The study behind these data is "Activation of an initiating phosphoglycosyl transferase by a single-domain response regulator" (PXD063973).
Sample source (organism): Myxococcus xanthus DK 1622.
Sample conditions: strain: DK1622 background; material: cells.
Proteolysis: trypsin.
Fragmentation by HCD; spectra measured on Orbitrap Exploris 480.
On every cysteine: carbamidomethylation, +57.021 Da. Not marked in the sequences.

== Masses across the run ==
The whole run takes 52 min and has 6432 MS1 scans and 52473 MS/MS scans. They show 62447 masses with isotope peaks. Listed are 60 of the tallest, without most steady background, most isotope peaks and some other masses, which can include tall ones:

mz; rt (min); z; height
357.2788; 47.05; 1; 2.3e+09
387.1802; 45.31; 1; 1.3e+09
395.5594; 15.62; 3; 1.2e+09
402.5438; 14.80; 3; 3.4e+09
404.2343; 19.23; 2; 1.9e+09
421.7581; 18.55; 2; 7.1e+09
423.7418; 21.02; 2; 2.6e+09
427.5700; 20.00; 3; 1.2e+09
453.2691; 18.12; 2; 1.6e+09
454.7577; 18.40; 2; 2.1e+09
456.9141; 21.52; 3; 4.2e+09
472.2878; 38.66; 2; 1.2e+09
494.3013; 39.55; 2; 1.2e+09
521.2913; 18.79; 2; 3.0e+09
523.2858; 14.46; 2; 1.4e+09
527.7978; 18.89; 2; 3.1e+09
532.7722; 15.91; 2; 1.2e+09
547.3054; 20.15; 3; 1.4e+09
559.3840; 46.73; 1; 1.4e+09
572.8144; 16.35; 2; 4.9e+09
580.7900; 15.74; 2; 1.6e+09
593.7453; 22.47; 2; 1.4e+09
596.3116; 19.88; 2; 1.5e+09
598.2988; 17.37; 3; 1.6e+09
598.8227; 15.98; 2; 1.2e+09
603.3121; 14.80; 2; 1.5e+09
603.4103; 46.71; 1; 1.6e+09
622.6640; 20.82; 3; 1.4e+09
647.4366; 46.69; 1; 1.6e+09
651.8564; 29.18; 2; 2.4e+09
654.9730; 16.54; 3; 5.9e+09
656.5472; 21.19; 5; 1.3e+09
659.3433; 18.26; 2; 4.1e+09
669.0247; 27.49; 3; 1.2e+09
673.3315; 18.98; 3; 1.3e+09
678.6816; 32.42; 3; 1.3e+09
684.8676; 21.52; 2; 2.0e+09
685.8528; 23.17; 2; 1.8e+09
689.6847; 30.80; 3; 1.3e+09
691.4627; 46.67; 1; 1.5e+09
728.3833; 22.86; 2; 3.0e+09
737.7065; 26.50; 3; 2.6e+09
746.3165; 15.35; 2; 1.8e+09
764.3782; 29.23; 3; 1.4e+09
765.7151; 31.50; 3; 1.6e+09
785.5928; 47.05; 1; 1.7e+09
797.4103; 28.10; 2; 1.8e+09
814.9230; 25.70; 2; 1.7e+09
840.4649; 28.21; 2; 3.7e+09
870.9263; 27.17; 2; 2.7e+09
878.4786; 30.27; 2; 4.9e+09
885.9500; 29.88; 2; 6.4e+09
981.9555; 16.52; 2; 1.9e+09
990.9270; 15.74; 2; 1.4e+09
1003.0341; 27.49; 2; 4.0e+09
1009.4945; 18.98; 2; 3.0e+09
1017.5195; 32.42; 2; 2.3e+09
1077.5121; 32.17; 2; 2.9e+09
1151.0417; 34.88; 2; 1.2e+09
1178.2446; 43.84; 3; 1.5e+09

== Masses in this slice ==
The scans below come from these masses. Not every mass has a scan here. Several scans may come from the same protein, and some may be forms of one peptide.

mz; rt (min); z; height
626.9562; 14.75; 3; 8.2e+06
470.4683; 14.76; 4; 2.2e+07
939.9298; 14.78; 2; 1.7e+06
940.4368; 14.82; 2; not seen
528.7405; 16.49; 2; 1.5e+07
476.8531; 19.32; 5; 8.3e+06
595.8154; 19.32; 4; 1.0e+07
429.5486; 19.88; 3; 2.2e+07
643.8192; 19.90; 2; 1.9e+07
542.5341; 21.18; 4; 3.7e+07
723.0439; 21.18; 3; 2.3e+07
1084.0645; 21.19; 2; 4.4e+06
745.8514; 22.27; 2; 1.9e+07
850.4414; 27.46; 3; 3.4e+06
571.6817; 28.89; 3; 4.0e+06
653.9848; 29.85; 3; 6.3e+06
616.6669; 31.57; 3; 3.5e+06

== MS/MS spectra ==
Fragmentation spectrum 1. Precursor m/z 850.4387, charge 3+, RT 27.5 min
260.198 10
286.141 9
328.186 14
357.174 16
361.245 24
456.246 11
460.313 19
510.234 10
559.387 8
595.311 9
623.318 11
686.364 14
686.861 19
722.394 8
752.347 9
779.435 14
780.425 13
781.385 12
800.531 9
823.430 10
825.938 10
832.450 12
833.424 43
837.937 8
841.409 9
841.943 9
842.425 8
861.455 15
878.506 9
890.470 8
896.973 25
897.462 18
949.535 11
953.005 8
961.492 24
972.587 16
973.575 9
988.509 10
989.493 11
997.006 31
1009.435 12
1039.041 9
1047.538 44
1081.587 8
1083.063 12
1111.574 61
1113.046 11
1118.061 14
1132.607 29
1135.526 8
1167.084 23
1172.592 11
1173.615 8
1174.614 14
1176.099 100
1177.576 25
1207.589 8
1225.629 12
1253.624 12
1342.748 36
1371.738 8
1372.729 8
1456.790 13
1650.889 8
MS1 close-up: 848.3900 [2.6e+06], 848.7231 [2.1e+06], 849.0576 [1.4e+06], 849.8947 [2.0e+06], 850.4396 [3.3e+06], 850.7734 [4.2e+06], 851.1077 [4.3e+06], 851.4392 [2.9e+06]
Candidate peptides:
- VVEGATAEAAGHNPLCGDQLVVTLK | 99%
Fragment assignments: y2 = 260.198, internal VEG = 286.141, b3 = 328.186, y3 = 361.245, b5 = 456.246, y4 = 460.313, y5 = 559.387, y7 = 800.531, y15 2+ = 825.938, y16 2+ = 861.455, y17 2+ = 896.973, y18 2+ = 961.492, y9 = 972.587, y19-NH3 2+ = 988.509, y19 2+ = 997.006, y20-NH3 2+ = 1039.041, y20 2+ = 1047.538, y21 2+ = 1083.063, y22 2+ = 1111.574, y10 = 1132.607, y23-H2O 2+ = 1167.084, y23 2+ = 1176.099, b13 = 1207.589, y24 2+ = 1225.629, y12 = 1342.748, y13 = 1456.790, y15 = 1650.889
Probably mixed in: AASGCGDMAVALDYAVK/2 at m/z 849.90, with y5 = 595.311, y7 = 779.435, y8 = 878.506, y9 = 949.535

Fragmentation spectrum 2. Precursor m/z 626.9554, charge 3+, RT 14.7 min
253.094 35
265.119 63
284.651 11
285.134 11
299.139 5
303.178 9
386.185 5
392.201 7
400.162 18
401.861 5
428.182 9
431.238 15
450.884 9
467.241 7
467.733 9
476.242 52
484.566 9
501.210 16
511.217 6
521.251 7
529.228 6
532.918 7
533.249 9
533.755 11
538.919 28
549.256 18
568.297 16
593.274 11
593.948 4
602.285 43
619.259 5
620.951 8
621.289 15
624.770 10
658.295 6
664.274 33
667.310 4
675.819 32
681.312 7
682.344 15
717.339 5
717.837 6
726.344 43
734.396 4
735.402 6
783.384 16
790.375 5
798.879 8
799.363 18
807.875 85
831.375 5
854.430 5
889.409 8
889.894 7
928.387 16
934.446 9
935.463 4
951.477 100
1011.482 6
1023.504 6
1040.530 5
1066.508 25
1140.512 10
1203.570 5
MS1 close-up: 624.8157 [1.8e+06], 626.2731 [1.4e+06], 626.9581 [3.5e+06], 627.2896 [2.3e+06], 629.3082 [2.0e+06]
Candidate peptides:
- TYYTFHDPATNHQQR | 99%
Fragment assignments: internal HD = 253.094, b2 = 265.119, y4 2+ = 284.651, internal FH = 285.134, y2 = 303.178, internal TFH = 386.185, y6 2+ = 392.201, internal FHD = 400.162, b3 = 428.182, y3 = 431.238, y8-H2O 2+ = 467.241, y8-NH3 2+ = 467.733, y8 2+ = 476.242, y12 3+ = 484.566, internal TFHD = 501.210, b4-H2O = 511.217, internal PATNH = 521.251, b4 = 529.228, y9 2+ = 533.755, y13 3+ = 538.919, y4 = 568.297, y10-H2O 2+ = 593.274, y10 2+ = 602.285, p-H2O 3+ = 620.951, p-NH3 3+ = 621.289, b5-H2O = 658.295, y11-NH3 2+ = 667.310, y11 2+ = 675.819, y5 = 682.344, y12-H2O 2+ = 717.339, y12-NH3 2+ = 717.837, y12 2+ = 726.344, y6 = 783.384, y13-H2O 2+ = 798.879, y13-NH3 2+ = 799.363, y13 2+ = 807.875, y7 = 854.430, y14 2+ = 889.409, b7 = 928.387, y8-NH3 = 934.446, y8 = 951.477, y9 = 1066.508, y10 = 1203.570

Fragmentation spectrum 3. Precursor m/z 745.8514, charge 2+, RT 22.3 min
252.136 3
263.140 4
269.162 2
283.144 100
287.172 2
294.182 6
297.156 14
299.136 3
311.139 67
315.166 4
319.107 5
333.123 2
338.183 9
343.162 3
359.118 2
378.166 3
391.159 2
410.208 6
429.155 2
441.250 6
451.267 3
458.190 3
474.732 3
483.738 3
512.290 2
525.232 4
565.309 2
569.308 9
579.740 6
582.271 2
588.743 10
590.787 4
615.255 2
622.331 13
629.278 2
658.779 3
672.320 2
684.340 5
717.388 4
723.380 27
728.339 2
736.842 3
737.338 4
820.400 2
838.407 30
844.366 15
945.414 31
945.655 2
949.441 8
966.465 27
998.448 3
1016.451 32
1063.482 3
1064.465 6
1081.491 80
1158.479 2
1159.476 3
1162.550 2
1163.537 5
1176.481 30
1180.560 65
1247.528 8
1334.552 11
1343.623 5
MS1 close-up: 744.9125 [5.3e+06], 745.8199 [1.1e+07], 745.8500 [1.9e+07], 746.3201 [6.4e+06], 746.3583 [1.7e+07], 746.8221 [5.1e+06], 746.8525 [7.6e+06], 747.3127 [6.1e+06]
Candidate peptides:
- FYVDQDTGNLYR | 99%
Fragment assignments: internal YV = 263.140, a2 = 283.144, b2 = 311.139, y2 = 338.183, internal VDQ = 343.162, internal DQD = 359.118, internal YVD = 378.166, b3 = 410.208, y3 = 451.267, internal VDQD = 458.190, y8-H2O 2+ = 474.732, y8 2+ = 483.738, b4 = 525.232, y4 = 565.309, y10-NH3 2+ = 582.271, y10 2+ = 590.787, y5 = 622.331, y11 2+ = 672.320, y6 = 723.380, p-H2O 2+ = 736.842, p-NH3 2+ = 737.338, y7-H2O = 820.400, y7 = 838.407, y8-NH3 = 949.441, y8 = 966.465, y9-H2O = 1063.482, y9-NH3 = 1064.465, y9 = 1081.491, y10-H2O = 1162.550, y10-NH3 = 1163.537, y10 = 1180.560, y11 = 1343.623
Probably mixed in: GVSACATCDGAFFK/2 at m/z 745.82, with y2 = 294.182, b4 = 315.166, y3 = 441.250, y4 = 512.290, y5 = 569.308, y6 = 684.340, y7 = 844.366, y8 = 945.414, y9 = 1016.451, y10 = 1176.481, y11 = 1247.528, y12 = 1334.552

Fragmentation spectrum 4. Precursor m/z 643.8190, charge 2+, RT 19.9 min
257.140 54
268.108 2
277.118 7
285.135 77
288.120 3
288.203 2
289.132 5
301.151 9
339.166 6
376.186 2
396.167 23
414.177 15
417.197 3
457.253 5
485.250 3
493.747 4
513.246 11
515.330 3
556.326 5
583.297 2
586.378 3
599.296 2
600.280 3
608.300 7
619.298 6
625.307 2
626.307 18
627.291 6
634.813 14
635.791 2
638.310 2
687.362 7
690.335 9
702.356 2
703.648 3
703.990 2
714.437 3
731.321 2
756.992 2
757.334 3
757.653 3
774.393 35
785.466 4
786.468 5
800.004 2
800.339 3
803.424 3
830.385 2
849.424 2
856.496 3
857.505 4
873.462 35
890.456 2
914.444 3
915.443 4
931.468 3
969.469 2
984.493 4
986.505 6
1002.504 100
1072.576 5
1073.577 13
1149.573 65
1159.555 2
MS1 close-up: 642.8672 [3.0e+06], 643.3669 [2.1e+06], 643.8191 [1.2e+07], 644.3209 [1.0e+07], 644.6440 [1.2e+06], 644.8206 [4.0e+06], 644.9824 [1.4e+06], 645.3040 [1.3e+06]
Candidate peptides:
- HFEVSMVRPNA | 99%
Fragment assignments: a2 = 257.140, internal FE = 277.118, b2 = 285.135, y3 = 301.151, internal FEV = 376.186, b3-H2O = 396.167, b3 = 414.177, y4 = 457.253, a4 = 485.250, b8 2+ = 493.747, b4 = 513.246, y5 = 556.326, b10 2+ = 599.296, b5 = 600.280, p-H2O 2+ = 634.813, y6 = 687.362, b6 = 731.321, y7 = 774.393, b7 = 830.385, y8 = 873.462, b8-NH3 = 969.469, y9-H2O = 984.493, y9 = 1002.504, y10 = 1149.573

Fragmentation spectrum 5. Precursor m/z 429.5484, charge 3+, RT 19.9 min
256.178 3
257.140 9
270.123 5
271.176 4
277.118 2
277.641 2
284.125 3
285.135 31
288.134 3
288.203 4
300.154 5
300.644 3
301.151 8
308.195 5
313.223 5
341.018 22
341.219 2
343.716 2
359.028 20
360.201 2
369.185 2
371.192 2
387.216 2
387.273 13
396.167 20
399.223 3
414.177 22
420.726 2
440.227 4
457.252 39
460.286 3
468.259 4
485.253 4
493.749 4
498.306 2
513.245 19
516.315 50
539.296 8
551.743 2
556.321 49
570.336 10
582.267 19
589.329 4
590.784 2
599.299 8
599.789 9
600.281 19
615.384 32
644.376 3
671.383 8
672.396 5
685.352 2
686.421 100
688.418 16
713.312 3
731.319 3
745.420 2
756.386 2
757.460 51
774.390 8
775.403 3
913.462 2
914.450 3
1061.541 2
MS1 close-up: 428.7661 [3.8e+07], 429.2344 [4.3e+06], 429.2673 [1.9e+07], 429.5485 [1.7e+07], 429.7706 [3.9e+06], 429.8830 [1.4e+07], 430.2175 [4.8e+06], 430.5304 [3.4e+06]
The same neutral mass as scan 4, at another charge and at about the same time. Shared peaks include that scan's b5, b6, b8 2+, b10 2+, y3, y4, y5 and y7.
Candidate peptides:
- HFEVSMVRPNA | 99%
Fragment assignments: a2 = 257.140, y3-NH3 = 284.125, b2 = 285.135, b5 2+ = 300.644, y3 = 301.151, internal MVR = 387.216, b3-H2O = 396.167, b3 = 414.177, y4-NH3 = 440.227, y4 = 457.252, a4 = 485.253, b8 2+ = 493.749, b4 = 513.245, y5-NH3 = 539.296, y5 = 556.321, b5-H2O = 582.267, b10-NH3 2+ = 590.784, b10 2+ = 599.299, b5 = 600.281, b6-H2O = 713.312, b6 = 731.319, y7-H2O = 756.386, y7 = 774.390
Probably mixed in: VAAVEVLR/2 at m/z 428.77, with y2 = 288.203, b4 = 341.219, y3 = 387.273, y4 = 516.315, y5 = 615.384, y6 = 686.421, y7 = 757.460

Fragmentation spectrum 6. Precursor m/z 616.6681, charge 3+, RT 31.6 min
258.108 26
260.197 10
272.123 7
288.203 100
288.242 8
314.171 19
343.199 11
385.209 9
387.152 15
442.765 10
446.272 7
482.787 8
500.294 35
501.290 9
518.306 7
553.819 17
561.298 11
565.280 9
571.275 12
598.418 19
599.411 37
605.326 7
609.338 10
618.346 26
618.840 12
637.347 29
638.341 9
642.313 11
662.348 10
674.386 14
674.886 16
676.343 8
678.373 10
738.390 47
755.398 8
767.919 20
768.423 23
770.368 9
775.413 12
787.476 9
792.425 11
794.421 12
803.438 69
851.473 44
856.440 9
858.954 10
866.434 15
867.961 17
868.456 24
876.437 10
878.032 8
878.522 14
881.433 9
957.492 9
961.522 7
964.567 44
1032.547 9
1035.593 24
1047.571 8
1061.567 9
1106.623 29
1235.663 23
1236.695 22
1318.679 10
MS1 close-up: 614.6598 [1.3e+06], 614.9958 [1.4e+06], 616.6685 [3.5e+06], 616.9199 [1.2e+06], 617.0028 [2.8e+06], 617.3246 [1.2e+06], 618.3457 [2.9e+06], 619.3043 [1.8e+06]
Candidate peptides:
- IEAGEIEAALLTHPDIR | 99%
Fragment assignments: internal EAG = 258.108, internal EAA = 272.123, y2 = 288.203, b3 = 314.171, internal IEAA = 385.209, internal EAGE = 387.152, y8 2+ = 482.787, y9 2+ = 518.306, y10 2+ = 553.819, y11-H2O 2+ = 609.338, y11 2+ = 618.346, y5 = 637.347, y12 2+ = 674.886, y6 = 738.390, y14 2+ = 767.919, y14 2+ isotope = 768.423, y15-H2O 2+ = 794.421, y15 2+ = 803.438, y7 = 851.473, y16-H2O 2+ = 858.954, b9-H2O = 866.434, y16 2+ = 867.961, y16 2+ isotope = 868.456, y8 = 964.567, y9 = 1035.593, y10 = 1106.623, y11 = 1235.663
Probably mixed in: GIIKTPPLSGPILDGITR/3 at m/z 616.70, with y4 = 446.272, y5 = 561.298, y6 = 674.386, y7 = 787.476

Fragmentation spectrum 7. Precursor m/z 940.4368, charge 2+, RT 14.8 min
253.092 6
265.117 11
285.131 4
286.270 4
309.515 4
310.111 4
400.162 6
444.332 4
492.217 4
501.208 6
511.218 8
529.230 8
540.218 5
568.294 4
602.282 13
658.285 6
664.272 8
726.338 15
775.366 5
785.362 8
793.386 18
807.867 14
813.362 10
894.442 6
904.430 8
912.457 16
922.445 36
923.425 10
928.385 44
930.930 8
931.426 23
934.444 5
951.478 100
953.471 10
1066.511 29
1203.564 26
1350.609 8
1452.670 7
Candidate peptides:
- TYYTFHDPATNHQQR selected as M+1 | 90%
Fragment assignments: internal HD = 253.092, b2 = 265.117, internal FHD = 400.162, internal TFHD = 501.208, b4-H2O = 511.218, b4 = 529.230, y4 = 568.294, y10 2+ = 602.282, b5-H2O = 658.285, y12 2+ = 726.338, a6 = 785.362, y13 2+ = 807.867, b6 = 813.362, b7 = 928.385, p-H2O 2+ = 930.930, p-NH3 2+ = 931.426, y8-NH3 = 934.444, y8 = 951.478, y9 = 1066.511, y10 = 1203.564, y11 = 1350.609

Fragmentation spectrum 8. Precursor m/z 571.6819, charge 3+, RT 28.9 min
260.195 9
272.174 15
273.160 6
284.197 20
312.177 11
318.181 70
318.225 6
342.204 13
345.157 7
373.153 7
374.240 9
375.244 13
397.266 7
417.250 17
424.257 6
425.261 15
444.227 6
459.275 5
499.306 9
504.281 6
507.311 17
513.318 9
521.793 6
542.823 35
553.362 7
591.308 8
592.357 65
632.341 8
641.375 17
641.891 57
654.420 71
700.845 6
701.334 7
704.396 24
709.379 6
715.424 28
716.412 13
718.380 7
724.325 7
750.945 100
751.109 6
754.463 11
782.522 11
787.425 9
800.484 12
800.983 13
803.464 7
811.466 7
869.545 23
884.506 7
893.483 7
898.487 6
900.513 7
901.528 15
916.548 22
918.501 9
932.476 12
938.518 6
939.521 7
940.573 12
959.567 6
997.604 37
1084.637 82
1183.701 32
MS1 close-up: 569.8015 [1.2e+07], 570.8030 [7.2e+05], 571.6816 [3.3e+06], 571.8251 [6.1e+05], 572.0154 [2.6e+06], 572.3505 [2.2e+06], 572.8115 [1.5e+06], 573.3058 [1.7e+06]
Candidate peptides:
- LVAFVVSGASKPPSLLK | 99%
Fragment assignments: y2 = 260.195, b3 = 284.197, internal VAF = 318.181, internal VAFV = 417.250, y10 2+ = 499.306, y11 2+ = 542.823, y12 2+ = 592.357, y13 2+ = 641.891, y6 = 654.420, y14 2+ = 715.424, y15 2+ = 750.945, y16 2+ = 800.484, y16 2+ isotope = 800.983, y8 = 869.545, y10 = 997.604, y11 = 1084.637, y12 = 1183.701

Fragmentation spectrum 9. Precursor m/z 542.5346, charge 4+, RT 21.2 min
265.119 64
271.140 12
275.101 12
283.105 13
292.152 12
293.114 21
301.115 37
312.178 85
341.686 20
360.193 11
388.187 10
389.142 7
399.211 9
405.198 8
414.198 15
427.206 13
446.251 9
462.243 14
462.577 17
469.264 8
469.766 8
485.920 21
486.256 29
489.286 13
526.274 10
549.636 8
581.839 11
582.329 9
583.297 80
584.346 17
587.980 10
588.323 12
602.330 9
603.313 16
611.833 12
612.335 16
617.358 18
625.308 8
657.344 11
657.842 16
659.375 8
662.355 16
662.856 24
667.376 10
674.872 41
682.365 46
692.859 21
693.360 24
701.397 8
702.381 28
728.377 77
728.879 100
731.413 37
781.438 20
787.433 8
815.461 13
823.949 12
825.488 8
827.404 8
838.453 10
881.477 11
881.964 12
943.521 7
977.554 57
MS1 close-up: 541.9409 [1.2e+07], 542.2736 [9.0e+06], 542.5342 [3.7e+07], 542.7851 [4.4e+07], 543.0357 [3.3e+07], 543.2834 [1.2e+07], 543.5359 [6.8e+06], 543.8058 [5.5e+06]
Candidate peptides:
- EYIDGQLDAGKPVVVGVDHR | 99%
Fragment assignments: a2 = 265.119, b2-H2O = 275.101, y5 2+ = 292.152, b2 = 293.114, internal DGQ = 301.115, y2 = 312.178, y6 2+ = 341.686, b3-H2O = 388.187, internal IDGQ = 414.198, y3 = 427.206, y4 = 526.274, y16 3+ = 549.636, y11 2+ = 581.839, y5 = 583.297, y17 3+ = 587.980, y12 2+ = 617.358, y13 2+ = 674.872, y6 = 682.365, y14 2+ = 731.413, y7 = 781.438, y16 2+ = 823.949, y9 = 977.554
Probably mixed in: AAGAIVEEIGR/2 at m/z 543.30, with b4 = 271.140, y5 = 603.313, b7 = 612.335, y6 = 702.381, y7 = 815.461, y9 = 943.521

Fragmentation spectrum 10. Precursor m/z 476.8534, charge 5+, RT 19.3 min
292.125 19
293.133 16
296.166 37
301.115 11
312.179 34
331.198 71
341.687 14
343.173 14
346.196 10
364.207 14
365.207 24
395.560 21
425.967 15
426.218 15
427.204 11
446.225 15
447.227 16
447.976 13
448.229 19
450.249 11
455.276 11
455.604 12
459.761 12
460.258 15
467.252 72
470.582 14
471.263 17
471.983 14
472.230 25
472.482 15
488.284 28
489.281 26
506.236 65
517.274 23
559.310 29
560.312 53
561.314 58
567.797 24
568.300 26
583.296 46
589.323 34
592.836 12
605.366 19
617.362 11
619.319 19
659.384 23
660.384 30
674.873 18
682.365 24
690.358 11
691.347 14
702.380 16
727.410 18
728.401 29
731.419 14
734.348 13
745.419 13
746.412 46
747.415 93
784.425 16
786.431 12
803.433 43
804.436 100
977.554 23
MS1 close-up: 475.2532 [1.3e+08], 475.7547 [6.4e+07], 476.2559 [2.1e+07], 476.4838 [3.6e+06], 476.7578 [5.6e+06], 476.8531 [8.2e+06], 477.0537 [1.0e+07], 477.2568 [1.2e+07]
Against scan 9, this peptide measures about 213.12 Da heavier. Shared peaks include that scan's y3, y5, y6, y6 2+, y9, y12 2+, y13 2+ and y14 2+. Shifted by that mass: that scan's b2 to 506.236 (b4 here).
Candidate peptides:
- GREYIDGQLDAGKPVVVGVDHR | 99%
Fragment assignments: internal DGQ = 301.115, y2 = 312.179, y6 2+ = 341.687, b3 = 343.173, y3 = 427.204, y13 3+ = 450.249, y9 2+ = 489.281, b4 = 506.236, y5 = 583.296, y12 2+ = 617.362, b5 = 619.319, y13 2+ = 674.873, y6 = 682.365, b20 3+ = 690.358, y14 2+ = 731.419, b6 = 734.348, y15-H2O 2+ = 786.431, y9 = 977.554

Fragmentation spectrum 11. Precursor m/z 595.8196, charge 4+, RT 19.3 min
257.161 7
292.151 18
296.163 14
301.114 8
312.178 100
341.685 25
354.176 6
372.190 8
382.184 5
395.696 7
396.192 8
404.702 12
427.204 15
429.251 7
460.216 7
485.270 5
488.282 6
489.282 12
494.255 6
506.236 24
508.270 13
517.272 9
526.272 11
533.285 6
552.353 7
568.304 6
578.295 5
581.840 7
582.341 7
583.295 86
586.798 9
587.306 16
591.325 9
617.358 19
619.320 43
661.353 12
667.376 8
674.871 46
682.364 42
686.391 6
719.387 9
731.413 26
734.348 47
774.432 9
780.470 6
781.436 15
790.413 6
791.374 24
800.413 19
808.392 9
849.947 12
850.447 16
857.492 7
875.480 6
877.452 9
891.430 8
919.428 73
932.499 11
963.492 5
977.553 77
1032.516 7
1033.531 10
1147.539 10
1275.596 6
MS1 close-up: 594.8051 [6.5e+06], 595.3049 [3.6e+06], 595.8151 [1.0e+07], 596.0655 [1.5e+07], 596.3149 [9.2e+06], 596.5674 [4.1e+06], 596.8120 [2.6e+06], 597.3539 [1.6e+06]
The same neutral mass as scan 10, in a different charge state and at about the same time. The peaks in common include scan 10's y5, y6, y6 2+, y9, y9 2+, y12 2+, y13 2+ and y14 2+.
Candidate peptides:
- GREYIDGQLDAGKPVVVGVDHR | 90%
Fragment assignments: internal AGK = 257.161, y5 2+ = 292.151, internal DGQ = 301.114, y2 = 312.178, y6 2+ = 341.685, internal DAGK = 372.190, b7 2+ = 396.192, y3 = 427.204, b8 2+ = 460.216, y9 2+ = 489.282, b4 = 506.236, y4 = 526.272, y11 2+ = 581.840, y11 2+ isotope = 582.341, y5 = 583.295, a5 = 591.325, y12 2+ = 617.358, b5 = 619.320, y13 2+ = 674.871, y6 = 682.364, y14 2+ = 731.413, b6 = 734.348, y7 = 781.436, b7 = 791.374, b15 2+ = 800.413, b16 2+ = 849.947, b16 2+ isotope = 850.447, a8 = 891.430, b8 = 919.428, y9 = 977.553, b9 = 1032.516, b10 = 1147.539, b12 = 1275.596
Probably mixed in: SATGTLQQVMR/2 at m/z 596.31, with y4 = 533.285, y6 = 774.432, y7 = 875.480, y8 = 932.499

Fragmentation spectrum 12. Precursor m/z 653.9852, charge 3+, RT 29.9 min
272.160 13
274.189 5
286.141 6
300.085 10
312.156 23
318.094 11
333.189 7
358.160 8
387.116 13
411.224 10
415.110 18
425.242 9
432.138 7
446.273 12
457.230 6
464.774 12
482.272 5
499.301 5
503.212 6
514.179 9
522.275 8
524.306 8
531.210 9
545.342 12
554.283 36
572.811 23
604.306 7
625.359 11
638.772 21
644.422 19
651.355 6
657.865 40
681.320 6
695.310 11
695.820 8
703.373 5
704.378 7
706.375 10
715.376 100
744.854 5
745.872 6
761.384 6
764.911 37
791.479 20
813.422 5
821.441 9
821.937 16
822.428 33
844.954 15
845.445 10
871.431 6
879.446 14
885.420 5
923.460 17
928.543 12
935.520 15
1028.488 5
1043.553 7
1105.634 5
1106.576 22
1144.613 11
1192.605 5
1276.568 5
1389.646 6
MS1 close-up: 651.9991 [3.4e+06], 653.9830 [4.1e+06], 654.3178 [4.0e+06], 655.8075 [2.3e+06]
Candidate peptides:
- N[+0.9840]SDNVDGITDHFVVITGR | 80%
- anything else | 20%
Fragment assignments: internal GIT = 272.160, internal DGI = 286.141, b3-H2O = 300.085, b3 = 318.094, y3 = 333.189, b4-NH3 = 415.110, b4 = 432.138, y4 = 446.273, y8 2+ = 464.774, a5 = 503.212, b5-NH3 = 514.179, b5 = 531.210, y5 = 545.342, y10 2+ = 572.811, y12 2+ = 657.865, y13-H2O 2+ = 706.375, y13 2+ = 715.376, y14 2+ = 764.911, y7 = 791.479, y15-NH3 2+ = 813.422, y15 2+ = 821.937, y16 2+ = 879.446, y8 = 928.543, y10 = 1144.613

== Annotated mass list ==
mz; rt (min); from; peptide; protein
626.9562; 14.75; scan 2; TYYTFHDPATNHQQR; LysM domain protein (Q1DEU1)
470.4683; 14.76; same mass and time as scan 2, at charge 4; TYYTFHDPATNHQQR; LysM domain protein (Q1DEU1)
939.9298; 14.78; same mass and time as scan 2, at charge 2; TYYTFHDPATNHQQR; LysM domain protein (Q1DEU1)
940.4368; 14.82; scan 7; TYYTFHDPATNHQQR selected as M+1; LysM domain protein (Q1DEU1)
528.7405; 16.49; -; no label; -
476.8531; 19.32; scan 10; GREYIDGQLDAGKPVVVGVDHR; LysM domain protein (Q1DEU1)
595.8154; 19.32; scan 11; GREYIDGQLDAGKPVVVGVDHR; LysM domain protein (Q1DEU1)
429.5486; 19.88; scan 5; HFEVSMVRPNA; LysM domain protein (Q1DEU1)
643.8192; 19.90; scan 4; HFEVSMVRPNA; LysM domain protein (Q1DEU1)
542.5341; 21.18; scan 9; EYIDGQLDAGKPVVVGVDHR; LysM domain protein (Q1DEU1)
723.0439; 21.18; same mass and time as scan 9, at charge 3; EYIDGQLDAGKPVVVGVDHR; LysM domain protein (Q1DEU1)
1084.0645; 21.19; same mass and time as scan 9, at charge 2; EYIDGQLDAGKPVVVGVDHR; LysM domain protein (Q1DEU1)
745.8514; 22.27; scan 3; FYVDQDTGNLYR; LysM domain protein (Q1DEU1)
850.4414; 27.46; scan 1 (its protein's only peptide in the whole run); VVEGATAEAAGHNPLCGDQLVVTLK; SUF system FeS assembly protein, NifU family (Q1DD56) (rests on one peptide)
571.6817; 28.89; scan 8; LVAFVVSGASKPPSLLK; Amino acid adenyltransferase (Q1D4E3)
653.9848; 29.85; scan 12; N[+0.9840]SDNVDGITDHFVVITGR (uncertain); LysM domain protein (Q1DEU1), if the peptide is right
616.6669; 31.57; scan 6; IEAGEIEAALLTHPDIR; Amino acid adenyltransferase (Q1D4E3)

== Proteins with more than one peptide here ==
- Scans 2, 3, 4, 5, 7, 9, 10 and 11: 5 peptides of LysM domain protein (MXAN_0563, Q1DEU1). These scans cover residues 432-453, 482-496, 506-517 and 529-539 of its 539 residues. Scan 12 may belong here too.
- Scans 6 and 8: 2 peptides of Amino acid adenyltransferase (MXAN_4305, Q1D4E3). These scans cover residues 413-429 and 444-460 of its 504 residues.